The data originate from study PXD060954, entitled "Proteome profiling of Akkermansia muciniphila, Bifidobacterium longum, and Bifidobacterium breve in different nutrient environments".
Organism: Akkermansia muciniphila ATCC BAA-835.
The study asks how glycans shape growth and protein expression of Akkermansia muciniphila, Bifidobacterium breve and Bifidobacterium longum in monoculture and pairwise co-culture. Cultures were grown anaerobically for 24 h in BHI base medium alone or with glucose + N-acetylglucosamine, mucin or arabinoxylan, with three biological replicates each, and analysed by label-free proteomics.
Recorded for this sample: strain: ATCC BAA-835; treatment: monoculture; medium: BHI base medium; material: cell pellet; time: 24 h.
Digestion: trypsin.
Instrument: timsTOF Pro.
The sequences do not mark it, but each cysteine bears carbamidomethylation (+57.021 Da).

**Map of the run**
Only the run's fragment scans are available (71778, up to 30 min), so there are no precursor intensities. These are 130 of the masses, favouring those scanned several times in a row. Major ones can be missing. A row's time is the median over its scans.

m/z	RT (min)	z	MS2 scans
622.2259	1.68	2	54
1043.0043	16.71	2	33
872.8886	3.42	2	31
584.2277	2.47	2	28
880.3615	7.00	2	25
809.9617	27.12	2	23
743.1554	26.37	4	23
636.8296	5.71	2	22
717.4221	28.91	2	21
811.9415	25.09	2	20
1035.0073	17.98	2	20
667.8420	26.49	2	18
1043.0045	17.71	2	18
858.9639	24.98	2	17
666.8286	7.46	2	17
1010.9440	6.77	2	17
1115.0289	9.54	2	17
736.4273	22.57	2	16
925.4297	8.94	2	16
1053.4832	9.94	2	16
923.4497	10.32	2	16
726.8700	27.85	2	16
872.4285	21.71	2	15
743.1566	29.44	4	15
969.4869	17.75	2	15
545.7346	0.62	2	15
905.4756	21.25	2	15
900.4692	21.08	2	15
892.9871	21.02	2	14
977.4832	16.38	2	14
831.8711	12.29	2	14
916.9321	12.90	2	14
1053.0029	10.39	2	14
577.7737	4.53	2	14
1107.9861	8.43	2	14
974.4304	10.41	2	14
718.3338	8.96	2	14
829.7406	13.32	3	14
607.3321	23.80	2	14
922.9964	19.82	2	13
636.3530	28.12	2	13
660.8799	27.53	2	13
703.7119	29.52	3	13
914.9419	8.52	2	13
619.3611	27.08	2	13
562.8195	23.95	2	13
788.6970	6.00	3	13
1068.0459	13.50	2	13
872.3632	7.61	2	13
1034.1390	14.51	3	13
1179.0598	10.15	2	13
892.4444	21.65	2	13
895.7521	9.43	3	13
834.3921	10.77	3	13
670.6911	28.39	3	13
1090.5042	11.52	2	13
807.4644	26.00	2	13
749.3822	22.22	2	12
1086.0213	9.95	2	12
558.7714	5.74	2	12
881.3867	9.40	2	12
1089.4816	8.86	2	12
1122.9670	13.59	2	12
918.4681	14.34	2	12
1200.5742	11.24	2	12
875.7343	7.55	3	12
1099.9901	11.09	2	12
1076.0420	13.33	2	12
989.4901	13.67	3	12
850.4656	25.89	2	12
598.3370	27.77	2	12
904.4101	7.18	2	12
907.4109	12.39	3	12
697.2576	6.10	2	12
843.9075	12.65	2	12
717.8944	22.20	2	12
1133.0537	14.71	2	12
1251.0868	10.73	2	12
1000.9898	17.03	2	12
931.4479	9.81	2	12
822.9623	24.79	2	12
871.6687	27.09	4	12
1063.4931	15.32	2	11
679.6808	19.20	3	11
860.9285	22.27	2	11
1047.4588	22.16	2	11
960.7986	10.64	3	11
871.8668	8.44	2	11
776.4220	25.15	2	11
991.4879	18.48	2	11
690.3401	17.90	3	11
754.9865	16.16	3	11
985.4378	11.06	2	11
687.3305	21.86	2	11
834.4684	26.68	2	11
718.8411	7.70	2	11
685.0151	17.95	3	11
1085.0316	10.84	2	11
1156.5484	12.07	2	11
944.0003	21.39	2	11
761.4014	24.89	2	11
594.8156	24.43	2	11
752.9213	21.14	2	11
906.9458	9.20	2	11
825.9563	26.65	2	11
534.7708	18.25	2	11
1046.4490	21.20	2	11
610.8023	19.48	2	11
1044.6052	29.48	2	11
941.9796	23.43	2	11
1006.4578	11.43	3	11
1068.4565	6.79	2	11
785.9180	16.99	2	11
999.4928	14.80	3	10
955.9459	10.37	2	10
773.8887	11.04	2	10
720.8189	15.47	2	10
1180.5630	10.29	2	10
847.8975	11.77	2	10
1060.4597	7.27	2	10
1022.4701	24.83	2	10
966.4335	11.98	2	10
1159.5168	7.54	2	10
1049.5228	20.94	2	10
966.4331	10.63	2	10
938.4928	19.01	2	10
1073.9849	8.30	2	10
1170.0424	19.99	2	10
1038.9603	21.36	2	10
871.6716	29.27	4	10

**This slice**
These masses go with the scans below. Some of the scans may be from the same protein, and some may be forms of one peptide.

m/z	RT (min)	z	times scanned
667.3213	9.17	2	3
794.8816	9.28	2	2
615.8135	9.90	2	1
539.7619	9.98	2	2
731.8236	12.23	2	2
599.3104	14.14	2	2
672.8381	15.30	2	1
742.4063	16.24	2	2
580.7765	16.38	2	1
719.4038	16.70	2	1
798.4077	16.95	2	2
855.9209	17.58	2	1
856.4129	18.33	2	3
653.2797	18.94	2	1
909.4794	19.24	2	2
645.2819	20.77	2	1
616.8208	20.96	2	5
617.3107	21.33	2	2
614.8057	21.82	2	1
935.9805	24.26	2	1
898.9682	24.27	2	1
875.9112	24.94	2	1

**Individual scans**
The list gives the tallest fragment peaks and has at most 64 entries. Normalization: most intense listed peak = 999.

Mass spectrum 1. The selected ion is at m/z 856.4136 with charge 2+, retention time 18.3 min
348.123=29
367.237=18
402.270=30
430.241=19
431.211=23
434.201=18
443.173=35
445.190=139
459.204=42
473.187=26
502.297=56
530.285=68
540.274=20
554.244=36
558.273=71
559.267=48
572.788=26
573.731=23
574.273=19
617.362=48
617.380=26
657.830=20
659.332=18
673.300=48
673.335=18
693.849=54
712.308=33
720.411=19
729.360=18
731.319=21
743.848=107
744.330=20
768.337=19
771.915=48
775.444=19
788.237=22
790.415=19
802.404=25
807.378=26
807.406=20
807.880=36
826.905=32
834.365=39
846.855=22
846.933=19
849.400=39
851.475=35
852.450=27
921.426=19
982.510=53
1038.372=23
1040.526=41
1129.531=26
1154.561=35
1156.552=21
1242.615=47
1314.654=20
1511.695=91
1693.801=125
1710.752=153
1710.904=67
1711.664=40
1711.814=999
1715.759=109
ID: VTEDIN[+0.9840]GMSFNTAIAK
Certainty: 98%
Runners-up: n/a
Protein: Leucine--tRNA ligase (leuS, B2UM29)
Explained peaks: y4 402.270, b4 445.190, b5-H2O 540.274, b5 558.273, y6 617.362, b6 673.300, b7-H2O 712.308, y8 851.475, y9 982.510, y11 1154.561, y14 1511.695, precursor 1711.814

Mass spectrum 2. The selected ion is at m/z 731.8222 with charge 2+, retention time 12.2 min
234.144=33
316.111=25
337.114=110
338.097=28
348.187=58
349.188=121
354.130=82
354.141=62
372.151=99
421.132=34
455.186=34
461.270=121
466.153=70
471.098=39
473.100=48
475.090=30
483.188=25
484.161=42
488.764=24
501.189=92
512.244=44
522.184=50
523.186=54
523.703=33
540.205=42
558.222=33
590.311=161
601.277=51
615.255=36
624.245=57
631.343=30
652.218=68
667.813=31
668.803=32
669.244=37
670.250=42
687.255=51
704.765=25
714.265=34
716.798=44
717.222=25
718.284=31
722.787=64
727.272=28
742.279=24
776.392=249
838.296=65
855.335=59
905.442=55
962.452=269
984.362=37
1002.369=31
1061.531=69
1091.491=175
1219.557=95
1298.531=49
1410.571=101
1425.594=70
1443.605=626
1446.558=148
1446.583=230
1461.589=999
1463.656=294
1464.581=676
ID: ENQEGEWEINSK
Certainty: 99%
Runners-up: n/a
Protein: Leucine--tRNA ligase (leuS, B2UM29)
Explained peaks: y2 234.144, int(EGE) 316.111, y3 348.187, b3-H2O 354.141, b3 372.151, y4 461.270, b4-H2O 483.188, b4-NH3 484.161, b4 501.189, b5-H2O 540.205, b5 558.222, y5 590.311, y10-H2O++ 601.277, b6-H2O 669.244, b6 687.255, y6 776.392, b7-H2O 855.335, y7 905.442, y8 962.452, b8-H2O 984.362, b8 1002.369, y9 1091.491, y10 1219.557, b11-H2O 1298.531

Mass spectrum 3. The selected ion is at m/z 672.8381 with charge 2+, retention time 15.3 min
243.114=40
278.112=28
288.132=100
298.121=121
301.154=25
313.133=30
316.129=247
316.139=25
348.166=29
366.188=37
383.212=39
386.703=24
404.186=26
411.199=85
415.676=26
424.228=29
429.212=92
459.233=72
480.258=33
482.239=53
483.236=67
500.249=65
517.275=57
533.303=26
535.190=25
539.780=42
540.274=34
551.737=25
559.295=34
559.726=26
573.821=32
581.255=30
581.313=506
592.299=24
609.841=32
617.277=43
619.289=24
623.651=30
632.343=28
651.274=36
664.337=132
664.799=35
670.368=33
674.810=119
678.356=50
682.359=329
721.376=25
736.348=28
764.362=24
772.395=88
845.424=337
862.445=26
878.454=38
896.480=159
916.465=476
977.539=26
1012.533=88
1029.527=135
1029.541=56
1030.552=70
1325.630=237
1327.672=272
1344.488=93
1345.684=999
ID: EWIAYTPTAHR
Certainty: 99%
Runners-up: n/a
Protein: Leucine--tRNA ligase (leuS, B2UM29)
Explained peaks: a2 288.132, b2-H2O 298.121, b2 316.129, y3-NH3 366.188, y3 383.212, b3-H2O 411.199, b3 429.212, b4-H2O 482.239, b4 500.249, y5 581.313, y6 682.359, b6 764.362, y7 845.424, y8 916.465, y9 1029.541, y9 isotope 1030.552

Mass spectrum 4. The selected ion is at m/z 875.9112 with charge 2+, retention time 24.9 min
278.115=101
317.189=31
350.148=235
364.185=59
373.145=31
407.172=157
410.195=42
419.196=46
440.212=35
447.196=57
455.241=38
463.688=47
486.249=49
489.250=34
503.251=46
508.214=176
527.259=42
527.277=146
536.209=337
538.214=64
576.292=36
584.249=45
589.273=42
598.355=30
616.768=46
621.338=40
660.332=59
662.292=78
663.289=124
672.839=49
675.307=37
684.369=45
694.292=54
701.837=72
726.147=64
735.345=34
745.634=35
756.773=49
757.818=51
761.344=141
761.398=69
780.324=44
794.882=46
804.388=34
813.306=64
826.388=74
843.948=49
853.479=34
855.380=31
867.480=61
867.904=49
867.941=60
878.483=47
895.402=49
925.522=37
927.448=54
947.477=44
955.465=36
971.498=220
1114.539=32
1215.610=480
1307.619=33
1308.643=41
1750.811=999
ID: YWGEPFPIVWEDGR
Certainty: 90%
Runners-up: n/a
Protein: Leucine--tRNA ligase (leuS, B2UM29)
Explained peaks: b2 350.148, b3 407.172, y8++ 486.249, a4 508.214, b4 536.209, y5 662.292, y11++ 672.839, y6 761.344, b6 780.324, y8 971.498, y10 1215.610, precursor 1750.811

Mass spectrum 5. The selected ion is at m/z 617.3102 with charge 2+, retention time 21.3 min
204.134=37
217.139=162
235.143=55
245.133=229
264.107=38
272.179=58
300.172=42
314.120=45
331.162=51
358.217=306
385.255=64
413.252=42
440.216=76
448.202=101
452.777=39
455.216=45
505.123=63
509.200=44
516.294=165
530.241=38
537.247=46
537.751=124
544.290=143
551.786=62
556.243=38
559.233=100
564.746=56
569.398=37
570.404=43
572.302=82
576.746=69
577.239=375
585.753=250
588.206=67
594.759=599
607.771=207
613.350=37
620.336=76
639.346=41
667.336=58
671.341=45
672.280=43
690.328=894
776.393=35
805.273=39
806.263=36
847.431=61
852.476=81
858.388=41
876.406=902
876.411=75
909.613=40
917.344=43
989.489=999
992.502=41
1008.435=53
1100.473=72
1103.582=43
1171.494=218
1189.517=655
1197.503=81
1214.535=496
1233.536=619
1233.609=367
ID: MILWLEEN[+0.9840]GK
Certainty: 95%
Runners-up: n/a
Protein: Leucine--tRNA ligase (leuS, B2UM29)
Explained peaks: y2 204.134, a2 217.139, b2 245.133, b3 358.217, int(ILW) 413.252, y4 448.202, b4 544.290, y9++ 551.786, y5-H2O 559.233, y5 577.239, y6 690.328, y7-H2O 858.388, y7 876.411, y8 989.489, precursor 1233.609

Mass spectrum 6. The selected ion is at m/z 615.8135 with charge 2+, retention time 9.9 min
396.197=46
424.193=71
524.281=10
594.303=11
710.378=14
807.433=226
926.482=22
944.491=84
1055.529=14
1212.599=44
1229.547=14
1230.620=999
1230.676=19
ID: TGQHPSVTTFR
Certainty: 90%
Runners-up: n/a
Protein: Leucine--tRNA ligase (leuS, B2UM29)
Explained peaks: a4 396.197, b4 424.193, y4 524.281, y6 710.378, y7 807.433, y8-H2O 926.482, y8 944.491, y9-NH3 1055.529, precursor 1230.620

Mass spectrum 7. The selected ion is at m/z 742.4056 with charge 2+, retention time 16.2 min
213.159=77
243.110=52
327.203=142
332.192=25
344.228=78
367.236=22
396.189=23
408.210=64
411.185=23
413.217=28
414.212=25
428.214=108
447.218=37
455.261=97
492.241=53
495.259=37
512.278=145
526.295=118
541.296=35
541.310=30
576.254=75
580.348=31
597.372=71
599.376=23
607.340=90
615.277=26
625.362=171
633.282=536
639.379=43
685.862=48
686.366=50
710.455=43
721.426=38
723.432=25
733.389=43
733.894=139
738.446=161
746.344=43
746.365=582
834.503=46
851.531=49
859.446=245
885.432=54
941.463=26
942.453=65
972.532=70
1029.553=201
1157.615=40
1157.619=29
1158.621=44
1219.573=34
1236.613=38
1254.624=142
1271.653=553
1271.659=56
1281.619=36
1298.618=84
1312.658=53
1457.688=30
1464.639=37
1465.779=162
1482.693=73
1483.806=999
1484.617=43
ID: LVNQGLILGEDGQK
Certainty: 99%
Runners-up: n/a
Protein: Leucine--tRNA ligase (leuS, B2UM29)
Explained peaks: b2 213.159, int(NQ) 243.110, b3 327.203, y3 332.192, y4 447.218, b4 455.261, b5-NH3 495.259, b5 512.278, y5 576.254, a6 597.372, y6-H2O 615.277, b6 625.362, y6 633.282, y13++ 685.862, y13++ isotope 686.366, a7 710.455, b7-NH3 721.426, precursor-NH3++ 733.894, b7 738.446, y7 746.365, b8-NH3 834.503, b8 851.531, y8 859.446, y9 972.532, y10 1029.553, y11 1157.615, y11 isotope 1158.621, y12-NH3 1254.624, y12 1271.659, precursor 1483.806

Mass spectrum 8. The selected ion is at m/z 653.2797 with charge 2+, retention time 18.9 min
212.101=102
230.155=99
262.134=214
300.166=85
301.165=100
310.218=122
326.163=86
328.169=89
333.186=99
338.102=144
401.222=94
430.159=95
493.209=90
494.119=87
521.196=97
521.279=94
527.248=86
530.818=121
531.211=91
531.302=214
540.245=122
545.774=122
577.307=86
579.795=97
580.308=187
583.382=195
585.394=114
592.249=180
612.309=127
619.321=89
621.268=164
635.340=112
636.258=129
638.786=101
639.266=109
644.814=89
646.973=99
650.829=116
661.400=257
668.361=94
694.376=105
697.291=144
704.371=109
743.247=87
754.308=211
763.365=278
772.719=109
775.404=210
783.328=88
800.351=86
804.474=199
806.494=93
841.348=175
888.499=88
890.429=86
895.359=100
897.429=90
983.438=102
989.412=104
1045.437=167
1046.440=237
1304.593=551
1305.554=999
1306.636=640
ID: M[+15.9949]LGFSYDWDR
Certainty: 90%
Runners-up: n/a
Protein: Leucine--tRNA ligase (leuS, B2UM29)
Explained peaks: b6-H2O 697.291, y5 754.308, y6 841.348, y8 1045.437, precursor 1305.554

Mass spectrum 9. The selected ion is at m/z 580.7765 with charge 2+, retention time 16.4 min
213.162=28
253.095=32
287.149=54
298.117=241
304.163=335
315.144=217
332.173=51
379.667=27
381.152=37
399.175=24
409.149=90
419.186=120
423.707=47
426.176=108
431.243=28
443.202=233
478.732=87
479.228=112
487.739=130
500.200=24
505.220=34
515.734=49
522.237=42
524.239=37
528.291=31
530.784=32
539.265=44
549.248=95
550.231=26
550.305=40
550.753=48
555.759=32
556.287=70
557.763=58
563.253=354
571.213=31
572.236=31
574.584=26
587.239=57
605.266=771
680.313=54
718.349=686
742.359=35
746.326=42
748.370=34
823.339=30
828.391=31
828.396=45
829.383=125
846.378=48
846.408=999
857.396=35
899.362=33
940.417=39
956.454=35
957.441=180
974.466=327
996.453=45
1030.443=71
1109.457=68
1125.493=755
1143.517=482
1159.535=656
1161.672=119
ID: WQQIWDER
Certainty: 99%
Runners-up: n/a
Protein: Leucine--tRNA ligase (leuS, B2UM29)
Explained peaks: a2 287.149, b2-NH3 298.117, y2 304.163, b2 315.144, y3 419.186, y6++ 423.707, b3-NH3 426.176, b3 443.202, y7-H2O++ 478.732, y7-NH3++ 479.228, y7++ 487.739, a4 528.291, b4-NH3 539.265, b4 556.287, y4 605.266, y5 718.349, b5 742.359, y6-H2O 828.396, y6-NH3 829.383, y6 846.408, b6 857.396, y7-H2O 956.454, y7-NH3 957.441, y7 974.466

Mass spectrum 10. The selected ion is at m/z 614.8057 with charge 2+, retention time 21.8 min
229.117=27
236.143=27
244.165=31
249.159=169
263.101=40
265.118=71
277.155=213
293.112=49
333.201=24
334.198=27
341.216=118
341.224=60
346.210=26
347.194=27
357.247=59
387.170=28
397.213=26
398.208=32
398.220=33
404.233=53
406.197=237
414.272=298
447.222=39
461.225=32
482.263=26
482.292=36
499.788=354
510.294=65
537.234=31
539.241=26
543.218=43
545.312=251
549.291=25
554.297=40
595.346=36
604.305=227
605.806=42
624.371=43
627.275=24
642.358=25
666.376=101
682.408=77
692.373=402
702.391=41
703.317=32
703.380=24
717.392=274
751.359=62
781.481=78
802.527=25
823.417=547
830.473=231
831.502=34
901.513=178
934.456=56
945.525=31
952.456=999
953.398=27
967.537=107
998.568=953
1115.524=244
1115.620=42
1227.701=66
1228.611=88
ID: LYEMFMGPLK
Certainty: 99%
Runners-up: n/a
Protein: Leucine--tRNA ligase (leuS, B2UM29)
Explained peaks: a2 249.159, int(YE-CO) 265.118, b2 277.155, int(YE) 293.112, y3 357.247, b3 406.197, y4 414.272, b4 537.234, y5 545.312, precursor-H2O++ 605.806, y6 692.373, y7 823.417, y8-H2O 934.456, y8 952.456, y9 1115.524, precursor 1228.611
Further peaks fit a co-eluting peptide: IDPALIAEAWK, charge 2, m/z 613.84; its peaks: b2 229.117, b5 510.294, y5 604.305, y6 717.392, y7 830.473, y8 901.513, y9 998.568

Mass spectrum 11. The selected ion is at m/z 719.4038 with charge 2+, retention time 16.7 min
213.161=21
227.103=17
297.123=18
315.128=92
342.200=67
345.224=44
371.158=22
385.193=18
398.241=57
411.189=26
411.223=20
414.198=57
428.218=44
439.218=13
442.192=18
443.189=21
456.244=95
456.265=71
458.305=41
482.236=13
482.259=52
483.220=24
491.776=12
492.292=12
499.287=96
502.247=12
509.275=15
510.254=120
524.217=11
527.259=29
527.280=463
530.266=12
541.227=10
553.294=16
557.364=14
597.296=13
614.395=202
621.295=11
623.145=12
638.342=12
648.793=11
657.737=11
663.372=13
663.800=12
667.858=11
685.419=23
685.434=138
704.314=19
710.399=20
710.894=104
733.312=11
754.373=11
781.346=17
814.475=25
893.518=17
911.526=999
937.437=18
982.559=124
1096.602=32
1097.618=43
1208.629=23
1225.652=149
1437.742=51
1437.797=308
ID: LVENAPEAGVLAVR
Certainty: 99%
Runners-up: n/a
Protein: Leucine--tRNA ligase (leuS, B2UM29)
Explained peaks: b2 213.161, int(PE) 227.103, int(ENA) 315.128, b3 342.200, y3 345.224, int(VENA) 414.198, b4-NH3 439.218, b4 456.244, y9++ 456.265, y4 458.305, a5 499.287, b5-H2O 509.275, b5-NH3 510.254, b5 527.280, y6 614.395, y7 685.434, precursor-H2O++ 710.399, precursor-NH3++ 710.894, y8 814.475, y9-H2O 893.518, y9 911.526, y10 982.559, y11 1096.602, y12-NH3 1208.629, y12 1225.652, precursor 1437.797

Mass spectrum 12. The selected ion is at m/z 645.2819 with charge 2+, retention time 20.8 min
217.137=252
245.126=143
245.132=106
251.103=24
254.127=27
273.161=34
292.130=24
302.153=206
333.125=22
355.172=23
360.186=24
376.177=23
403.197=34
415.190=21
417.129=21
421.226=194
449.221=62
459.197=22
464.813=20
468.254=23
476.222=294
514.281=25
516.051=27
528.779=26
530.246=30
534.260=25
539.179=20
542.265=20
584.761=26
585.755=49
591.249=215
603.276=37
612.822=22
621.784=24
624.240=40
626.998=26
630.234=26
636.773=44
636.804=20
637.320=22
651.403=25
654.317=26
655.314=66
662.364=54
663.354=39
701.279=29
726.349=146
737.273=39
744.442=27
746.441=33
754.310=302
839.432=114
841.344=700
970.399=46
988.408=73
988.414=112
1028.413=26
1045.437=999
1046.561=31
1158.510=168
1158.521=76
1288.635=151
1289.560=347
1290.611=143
Against scan 8, this peptide measures about 16.00 Da lighter. Recurring here: scan 8's y5, y6 and y8.
ID: MLGFSYDWDR
Certainty: 99%
Runners-up: n/a
Protein: Leucine--tRNA ligase (leuS, B2UM29)
Explained peaks: a2 217.137, b2 245.132, int(SY) 251.103, int(GFS) 292.130, b3 302.153, a4 421.226, b4 449.221, y3-NH3 459.197, y3 476.222, y4 591.249, precursor-NH3++ 636.773, y5 754.310, y6 841.344, y7-H2O 970.399, y7 988.414, y8-NH3 1028.413, y8 1045.437, y9 1158.521, precursor 1289.560

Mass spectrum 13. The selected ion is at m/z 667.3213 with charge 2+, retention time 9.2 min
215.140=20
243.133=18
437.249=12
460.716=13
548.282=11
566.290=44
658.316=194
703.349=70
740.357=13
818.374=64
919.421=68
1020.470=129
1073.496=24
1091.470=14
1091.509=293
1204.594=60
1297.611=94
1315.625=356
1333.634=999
ID: EIATTDHEYVR
Certainty: 99%
Runners-up: n/a
Protein: Leucine--tRNA ligase (leuS, B2UM29)
Explained peaks: a2 215.140, b2 243.133, y3 437.249, y4-H2O 548.282, y4 566.290, precursor-H2O++ 658.316, y5 703.349, y6 818.374, y7 919.421, y8 1020.470, y9-H2O 1073.496, y9 1091.509, y10 1204.594, precursor 1333.634

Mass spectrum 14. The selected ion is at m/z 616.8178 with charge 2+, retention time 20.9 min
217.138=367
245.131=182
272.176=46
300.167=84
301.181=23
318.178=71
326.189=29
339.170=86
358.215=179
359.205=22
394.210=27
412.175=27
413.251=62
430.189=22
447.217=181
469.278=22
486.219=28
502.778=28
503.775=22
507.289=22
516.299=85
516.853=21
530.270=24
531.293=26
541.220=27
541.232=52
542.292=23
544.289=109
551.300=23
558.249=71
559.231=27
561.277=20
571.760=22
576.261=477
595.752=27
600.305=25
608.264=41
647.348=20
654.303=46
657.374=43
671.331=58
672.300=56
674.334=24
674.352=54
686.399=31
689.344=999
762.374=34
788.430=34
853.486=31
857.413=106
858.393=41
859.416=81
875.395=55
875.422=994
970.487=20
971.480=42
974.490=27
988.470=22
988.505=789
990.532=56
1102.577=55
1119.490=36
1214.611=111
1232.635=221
Relative to scan 5, this peptide measures about 0.98 Da lighter. Shared peaks include scan 5's b2, b3 and b4. Moved by the same mass: that scan's y4 to 447.217, y5 to 576.261, y6 to 689.344, y7 to 875.422, y8 to 988.505.
ID: MILWLEENGK
Certainty: 99%
Runners-up: n/a
Protein: Leucine--tRNA ligase (leuS, B2UM29)
Explained peaks: a2 217.138, b2 245.131, y3-H2O 300.167, y3 318.178, b3 358.215, int(ILW) 413.251, y4-NH3 430.189, y4 447.217, int(LEEN) 486.219, a4 516.299, y9-H2O++ 542.292, b4 544.289, y9++ 551.300, y5-H2O 558.249, y5-NH3 559.231, y5 576.261, b5 657.374, y6-H2O 671.331, y6 689.344, y7-H2O 857.413, y7-NH3 858.393, y7 875.422, y8-H2O 970.487, y8-NH3 971.480, y8 988.505, precursor 1232.635

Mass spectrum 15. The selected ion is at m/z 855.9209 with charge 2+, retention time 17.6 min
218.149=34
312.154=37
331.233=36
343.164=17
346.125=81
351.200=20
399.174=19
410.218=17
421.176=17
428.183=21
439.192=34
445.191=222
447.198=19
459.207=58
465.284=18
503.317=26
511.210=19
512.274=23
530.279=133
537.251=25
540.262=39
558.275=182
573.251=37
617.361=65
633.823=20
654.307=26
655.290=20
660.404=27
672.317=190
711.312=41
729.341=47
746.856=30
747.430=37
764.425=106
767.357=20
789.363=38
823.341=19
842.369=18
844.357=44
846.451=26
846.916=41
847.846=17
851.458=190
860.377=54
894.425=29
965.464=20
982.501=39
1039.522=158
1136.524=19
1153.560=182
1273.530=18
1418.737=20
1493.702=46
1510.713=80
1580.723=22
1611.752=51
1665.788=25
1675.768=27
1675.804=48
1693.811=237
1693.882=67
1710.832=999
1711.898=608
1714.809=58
Relative to scan 1, this peptide measures about 0.99 Da lighter. The peaks in common include that scan's b4, b5, y6, y8 and y9. Moved by the same mass: scan 1's b6 to 672.317, y11 to 1153.560, y14 to 1510.713.
ID: VTEDINGMSFNTAIAK
Certainty: 99%
Runners-up: n/a
Protein: Leucine--tRNA ligase (leuS, B2UM29)
Explained peaks: y2 218.149, b3-H2O 312.154, y3 331.233, int(TED) 346.125, b4 445.191, int(TEDI) 459.207, y5 503.317, a5 530.279, b5-H2O 540.262, b5 558.275, y6 617.361, y12++ 633.823, b6-H2O 654.307, b6-NH3 655.290, b6 672.317, b7 729.341, y14-H2O++ 746.856, y7 764.425, b8-H2O 842.369, precursor-H2O++ 846.916, y8 851.458, b8 860.377, y9-NH3 965.464, y9 982.501, y10 1039.522, y11-NH3 1136.524, y11 1153.560, b14 1493.702, y14 1510.713, y15 1611.752, precursor 1710.832
Further peaks fit a co-eluting peptide: DHSVVVEQASPVLFGK, charge 2, m/z 856.45; its peaks: y3 351.200, b4 439.192, y6 660.404, b8 894.425

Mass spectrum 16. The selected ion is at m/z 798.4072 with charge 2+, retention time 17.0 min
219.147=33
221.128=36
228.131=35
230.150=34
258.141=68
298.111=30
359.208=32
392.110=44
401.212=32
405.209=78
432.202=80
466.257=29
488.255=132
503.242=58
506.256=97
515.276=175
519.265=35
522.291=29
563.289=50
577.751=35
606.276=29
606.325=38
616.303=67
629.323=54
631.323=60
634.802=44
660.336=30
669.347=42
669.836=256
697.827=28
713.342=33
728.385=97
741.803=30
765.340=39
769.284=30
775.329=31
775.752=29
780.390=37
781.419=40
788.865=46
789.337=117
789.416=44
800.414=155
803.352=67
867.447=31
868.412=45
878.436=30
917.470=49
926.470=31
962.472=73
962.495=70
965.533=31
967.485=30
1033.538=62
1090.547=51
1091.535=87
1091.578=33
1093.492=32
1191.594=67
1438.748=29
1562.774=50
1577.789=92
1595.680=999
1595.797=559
ID: TGVFTGAYAVNPVN[+0.9840]GK
Certainty: 85%
Runners-up: n/a
Protein: Leucine--tRNA ligase (leuS, B2UM29)
Explained peaks: a3 230.150, b3 258.141, b4 405.209, b5-H2O 488.255, b5 506.256, y5 515.276, b6 563.289, b7-H2O 616.303, y6 629.323, y13++ 669.836, y7 728.385, precursor-H2O++ 789.416, b9 868.412, y9 962.495, b10 967.485, y10 1033.538, y11 1090.547, y12 1191.594, precursor 1595.797

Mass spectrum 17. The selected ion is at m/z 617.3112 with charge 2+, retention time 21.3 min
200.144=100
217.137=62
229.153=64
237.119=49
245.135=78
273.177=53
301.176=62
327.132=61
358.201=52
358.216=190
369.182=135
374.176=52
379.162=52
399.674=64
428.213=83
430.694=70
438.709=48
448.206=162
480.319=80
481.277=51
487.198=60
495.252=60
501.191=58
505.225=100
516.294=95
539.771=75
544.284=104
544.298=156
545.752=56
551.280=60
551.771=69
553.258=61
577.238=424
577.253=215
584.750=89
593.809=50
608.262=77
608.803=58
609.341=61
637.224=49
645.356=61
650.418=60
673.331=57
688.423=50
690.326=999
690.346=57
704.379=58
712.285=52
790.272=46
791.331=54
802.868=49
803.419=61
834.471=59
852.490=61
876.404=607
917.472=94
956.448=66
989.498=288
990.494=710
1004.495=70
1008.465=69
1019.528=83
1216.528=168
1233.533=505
Same precursor as scan 5 and at about the same time. The peaks in common include scan 5's b2, b3, b4, y4, y5, y6, y7 and y8.
ID: MILWLEEN[+0.9840]GK
Certainty: 90%
Runners-up: n/a
Protein: Leucine--tRNA ligase (leuS, B2UM29)
Explained peaks: a2 217.137, b2 245.135, b3 358.216, y7++ 438.709, y4 448.206, y8++ 495.252, b4 544.298, y5 577.253, precursor-NH3++ 608.803, y6 690.326, y7 876.404, y8 989.498

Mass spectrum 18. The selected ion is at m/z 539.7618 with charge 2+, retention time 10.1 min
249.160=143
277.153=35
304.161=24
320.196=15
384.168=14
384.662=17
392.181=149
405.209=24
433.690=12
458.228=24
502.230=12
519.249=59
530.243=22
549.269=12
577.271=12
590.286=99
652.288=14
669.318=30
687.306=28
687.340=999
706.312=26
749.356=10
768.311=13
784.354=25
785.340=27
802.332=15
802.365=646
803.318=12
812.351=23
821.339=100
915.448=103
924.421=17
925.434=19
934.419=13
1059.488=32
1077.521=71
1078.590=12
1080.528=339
ID: YLDPANTER
Certainty: 99%
Runners-up: n/a
Protein: Leucine--tRNA ligase (leuS, B2UM29)
Explained peaks: a2 249.160, b2 277.153, y2 304.161, b3 392.181, y3 405.209, y8++ 458.228, y4 519.249, y5 590.286, y6 687.340, y7-H2O 784.354, y7-NH3 785.340, y7 802.365, y8 915.448

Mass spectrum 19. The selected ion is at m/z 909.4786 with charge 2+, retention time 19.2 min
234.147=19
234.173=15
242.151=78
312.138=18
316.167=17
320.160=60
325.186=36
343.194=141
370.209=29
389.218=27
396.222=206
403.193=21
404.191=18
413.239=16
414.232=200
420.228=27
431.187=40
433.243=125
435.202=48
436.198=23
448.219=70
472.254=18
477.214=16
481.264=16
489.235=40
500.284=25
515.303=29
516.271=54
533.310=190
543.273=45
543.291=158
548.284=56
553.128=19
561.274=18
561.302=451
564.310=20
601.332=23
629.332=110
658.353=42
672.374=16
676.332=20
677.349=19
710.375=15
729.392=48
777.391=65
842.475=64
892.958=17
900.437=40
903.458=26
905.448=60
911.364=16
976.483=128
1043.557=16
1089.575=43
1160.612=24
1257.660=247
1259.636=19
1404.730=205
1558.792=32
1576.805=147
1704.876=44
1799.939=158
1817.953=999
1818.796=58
ID: LQTAFPALAQTQLCQK
Certainty: 99%
Runners-up: n/a
Protein: Leucine--tRNA ligase (leuS, B2UM29)
Explained peaks: b2 242.151, int(AFP) 316.167, int(TAF) 320.160, b3-H2O 325.186, b3 343.194, b4-H2O 396.222, b4 414.232, y3 435.202, int(QTAF) 448.219, a5 533.310, b5-H2O 543.291, y4 548.284, b5 561.302, y11++ 629.332, b6 658.353, b7 729.392, y6 777.391, b8 842.475, y7 905.448, y8 976.483, y9 1089.575, y10 1160.612, y11 1257.660, y12 1404.730, y14-H2O 1558.792, y14 1576.805, y15 1704.876, precursor 1817.953

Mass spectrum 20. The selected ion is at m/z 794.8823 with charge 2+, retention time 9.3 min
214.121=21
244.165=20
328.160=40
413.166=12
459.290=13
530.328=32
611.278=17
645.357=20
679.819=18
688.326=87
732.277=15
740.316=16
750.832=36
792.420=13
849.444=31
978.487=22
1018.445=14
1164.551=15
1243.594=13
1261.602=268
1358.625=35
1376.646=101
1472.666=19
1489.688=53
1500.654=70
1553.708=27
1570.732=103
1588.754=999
ID: VNNPGEEGFDASKPK
Certainty: 99%
Runners-up: n/a
Protein: Leucine--tRNA ligase (leuS, B2UM29)
Explained peaks: b2 214.121, y2 244.165, b3 328.160, int(PGEE) 413.166, y4 459.290, y5 530.328, b6 611.278, y6 645.357, y13-NH3++ 679.819, y13++ 688.326, b7 740.316, y7 792.420, y8 849.444, y9 978.487, y11 1164.551, y12-H2O 1243.594, y12 1261.602, y13-NH3 1358.625, y14-NH3 1472.666, y14 1489.688, precursor 1588.754

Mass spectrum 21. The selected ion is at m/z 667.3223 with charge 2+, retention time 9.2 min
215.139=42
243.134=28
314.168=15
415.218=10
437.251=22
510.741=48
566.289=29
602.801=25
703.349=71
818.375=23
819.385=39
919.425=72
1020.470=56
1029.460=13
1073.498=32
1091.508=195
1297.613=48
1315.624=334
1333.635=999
Same precursor as scan 13 and at about the same time. The peaks in common include that scan's b2, y3, y4, y5, y6, y7, y8 and y9.
ID: EIATTDHEYVR
Certainty: 99%
Runners-up: n/a
Protein: Leucine--tRNA ligase (leuS, B2UM29)
Explained peaks: a2 215.139, b2 243.134, b3 314.168, b4 415.218, y3 437.251, y8++ 510.741, y4 566.289, y10++ 602.801, y5 703.349, y6 818.375, y7 919.425, y8 1020.470, y9-H2O 1073.498, y9 1091.508, precursor 1333.635

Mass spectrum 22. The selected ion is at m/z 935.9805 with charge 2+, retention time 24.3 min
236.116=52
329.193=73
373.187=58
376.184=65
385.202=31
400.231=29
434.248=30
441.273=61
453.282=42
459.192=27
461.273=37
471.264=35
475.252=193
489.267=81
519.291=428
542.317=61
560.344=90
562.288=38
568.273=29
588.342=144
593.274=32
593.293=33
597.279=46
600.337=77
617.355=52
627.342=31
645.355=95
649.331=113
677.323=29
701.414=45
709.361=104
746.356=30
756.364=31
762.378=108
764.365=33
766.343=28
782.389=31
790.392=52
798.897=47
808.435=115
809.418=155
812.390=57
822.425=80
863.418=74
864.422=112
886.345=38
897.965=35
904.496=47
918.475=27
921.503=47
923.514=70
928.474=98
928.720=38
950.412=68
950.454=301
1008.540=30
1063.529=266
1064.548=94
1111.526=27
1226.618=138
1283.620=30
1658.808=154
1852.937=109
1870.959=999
ID: VLFDLGYLSTNEPFQK
Certainty: 99%
Runners-up: n/a
Protein: Leucine--tRNA ligase (leuS, B2UM29)
Explained peaks: int(PFQ) 373.187, int(LFD) 376.184, b4 475.252, int(LFDL) 489.267, y4 519.291, a5 560.344, b5 588.342, b6-H2O 627.342, b6 645.355, y13++ 756.364, y6 762.378, b7 808.435, y7 863.418, b8 921.503, y8 950.454, b9 1008.540, y9 1063.529, y10 1226.618, y11 1283.620, y14 1658.808, precursor 1870.959

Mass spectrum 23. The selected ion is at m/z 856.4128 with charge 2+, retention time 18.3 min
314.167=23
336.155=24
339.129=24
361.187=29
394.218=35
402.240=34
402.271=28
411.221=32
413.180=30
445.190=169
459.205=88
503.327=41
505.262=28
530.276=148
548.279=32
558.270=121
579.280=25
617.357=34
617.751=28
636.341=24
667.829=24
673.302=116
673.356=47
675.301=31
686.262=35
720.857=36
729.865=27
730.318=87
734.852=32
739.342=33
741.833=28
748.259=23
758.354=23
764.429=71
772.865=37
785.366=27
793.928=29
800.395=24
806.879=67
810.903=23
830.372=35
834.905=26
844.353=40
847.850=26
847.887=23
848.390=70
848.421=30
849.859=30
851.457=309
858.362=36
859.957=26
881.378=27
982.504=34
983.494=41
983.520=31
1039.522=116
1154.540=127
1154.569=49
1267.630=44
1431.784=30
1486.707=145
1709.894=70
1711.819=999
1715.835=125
Same precursor as scan 1 and at about the same time. Recurring here: that scan's b4, b5, b6, y4, y6, y8, y9 and y11.
ID: VTEDIN[+0.9840]GMSFNTAIAK
Certainty: 99%
Runners-up: n/a
Protein: Leucine--tRNA ligase (leuS, B2UM29)
Explained peaks: y4 402.271, b4 445.190, int(TEDI) 459.205, y5 503.327, a5 530.276, b5 558.270, y6 617.357, b6 673.302, b7 730.318, y7 764.429, y15++ 806.879, b8-NH3 844.353, precursor-NH3++ 847.887, y8 851.457, y9 982.504, y10 1039.522, y11 1154.540, y12 1267.630, precursor 1711.819

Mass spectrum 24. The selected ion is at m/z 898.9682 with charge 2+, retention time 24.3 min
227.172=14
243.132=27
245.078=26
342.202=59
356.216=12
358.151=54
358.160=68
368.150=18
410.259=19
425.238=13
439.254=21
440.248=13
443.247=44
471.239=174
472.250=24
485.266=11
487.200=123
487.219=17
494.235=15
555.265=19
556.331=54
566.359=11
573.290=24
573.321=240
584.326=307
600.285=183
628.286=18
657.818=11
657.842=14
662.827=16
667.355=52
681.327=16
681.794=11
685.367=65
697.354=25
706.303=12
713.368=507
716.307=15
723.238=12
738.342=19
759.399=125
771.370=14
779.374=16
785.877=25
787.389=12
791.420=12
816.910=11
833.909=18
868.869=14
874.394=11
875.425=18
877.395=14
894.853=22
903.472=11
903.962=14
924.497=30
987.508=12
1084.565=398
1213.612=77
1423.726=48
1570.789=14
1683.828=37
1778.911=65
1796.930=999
ID: LIDELEPLDWPESIK
Certainty: 99%
Runners-up: n/a
Protein: Leucine--tRNA ligase (leuS, B2UM29)
Explained peaks: b2 227.172, int(EL) 243.132, b3 342.202, int(IDE) 358.160, a4 443.247, b4 471.239, int(DELE) 487.200, a5 556.331, y5 573.321, b5 584.326, b6 713.368, int(PLDWPE) 738.342, y6 759.399, y13++ 785.877, y14-NH3++ 833.909, y8 987.508, y9 1084.565, y10 1213.612, y13 1570.789, y14 1683.828, precursor 1796.930

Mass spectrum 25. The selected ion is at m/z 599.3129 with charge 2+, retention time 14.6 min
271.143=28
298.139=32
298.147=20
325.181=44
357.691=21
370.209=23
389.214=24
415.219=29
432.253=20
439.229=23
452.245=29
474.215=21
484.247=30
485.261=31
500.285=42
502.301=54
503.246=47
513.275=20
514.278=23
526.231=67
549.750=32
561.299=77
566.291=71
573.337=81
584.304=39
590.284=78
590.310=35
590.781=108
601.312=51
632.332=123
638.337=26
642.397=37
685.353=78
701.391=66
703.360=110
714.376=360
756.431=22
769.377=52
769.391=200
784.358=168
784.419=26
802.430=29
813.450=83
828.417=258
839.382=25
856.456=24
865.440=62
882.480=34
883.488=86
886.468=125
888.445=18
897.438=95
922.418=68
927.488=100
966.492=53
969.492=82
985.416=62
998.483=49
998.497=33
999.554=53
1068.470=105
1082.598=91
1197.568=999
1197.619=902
ID: GNVVNPDDIVR
Certainty: 90%
Runners-up: n/a
Protein: Leucine--tRNA ligase (leuS, B2UM29)
Explained peaks: b3 271.143, y6++ 357.691, b4 370.209, b5 484.247, y4 502.301, precursor-H2O++ 590.310, y6 714.376, y7 828.417, y8 927.488, precursor 1197.619
Further peaks fit a co-eluting peptide: VVIGQQALVDR, charge 2, m/z 599.35; its peaks: y3 389.214, y5 573.337, y6 701.391, y8 886.468, y9 999.554

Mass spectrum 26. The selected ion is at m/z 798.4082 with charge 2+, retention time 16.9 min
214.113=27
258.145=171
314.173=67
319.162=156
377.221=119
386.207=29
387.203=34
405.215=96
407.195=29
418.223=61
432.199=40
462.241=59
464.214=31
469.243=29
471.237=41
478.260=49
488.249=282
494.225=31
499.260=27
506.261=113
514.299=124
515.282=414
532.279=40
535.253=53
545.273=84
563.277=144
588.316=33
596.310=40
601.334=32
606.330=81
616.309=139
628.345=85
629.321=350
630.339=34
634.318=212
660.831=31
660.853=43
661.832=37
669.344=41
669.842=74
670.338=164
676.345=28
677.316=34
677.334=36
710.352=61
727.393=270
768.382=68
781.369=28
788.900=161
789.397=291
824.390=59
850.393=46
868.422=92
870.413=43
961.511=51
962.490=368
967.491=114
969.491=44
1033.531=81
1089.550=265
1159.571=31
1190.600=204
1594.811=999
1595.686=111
The same neutral mass and time as scan 16, whose b6, b9, b10, y5, y6, y9, y10 and y13++ are here too. So it is probably the same peptide, though this scan can't settle it alone.
ID: no confident match

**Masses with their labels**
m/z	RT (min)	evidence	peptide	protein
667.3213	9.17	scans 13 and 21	EIATTDHEYVR	leuS
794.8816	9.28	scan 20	VNNPGEEGFDASKPK	leuS
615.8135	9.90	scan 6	TGQHPSVTTFR	leuS
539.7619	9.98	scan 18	YLDPANTER	leuS
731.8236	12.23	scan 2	ENQEGEWEINSK	leuS
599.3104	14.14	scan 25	GNVVNPDDIVR	leuS
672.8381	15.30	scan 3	EWIAYTPTAHR	leuS
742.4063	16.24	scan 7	LVNQGLILGEDGQK	leuS
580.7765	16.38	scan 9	WQQIWDER	leuS
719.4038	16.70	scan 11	LVENAPEAGVLAVR	leuS
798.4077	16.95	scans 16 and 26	TGVFTGAYAVNPVN[+0.9840]GK	leuS
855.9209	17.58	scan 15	VTEDINGMSFNTAIAK	leuS
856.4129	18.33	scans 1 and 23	VTEDIN[+0.9840]GMSFNTAIAK	leuS
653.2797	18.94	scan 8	M[+15.9949]LGFSYDWDR	leuS
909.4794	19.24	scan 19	LQTAFPALAQTQLCQK	leuS
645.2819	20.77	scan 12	MLGFSYDWDR	leuS
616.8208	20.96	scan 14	MILWLEENGK	leuS
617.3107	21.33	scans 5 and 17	MILWLEEN[+0.9840]GK	leuS
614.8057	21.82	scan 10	LYEMFMGPLK	leuS
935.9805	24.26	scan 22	VLFDLGYLSTNEPFQK	leuS
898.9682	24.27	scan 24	LIDELEPLDWPESIK	leuS
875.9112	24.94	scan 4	YWGEPFPIVWEDGR	leuS

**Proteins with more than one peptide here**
- Scans 1, 2, 3, 4, 5, 6, 7, 8, 9, 10, 11, 12, 13, 14, 15, 16, 17, 18, 19, 20, 21, 22, 23, 24 and 25: 19 peptides of Leucine--tRNA ligase (leuS, B2UM29). These scans cover residues 17-24, 29-43, 103-113, 124-144, 238-252, 336-351, 432-441, 460-473, 507-517, 535-543, 586-615, 621-631, 640-649, 676-701, 711-726 and 767-782 of its 857 residues.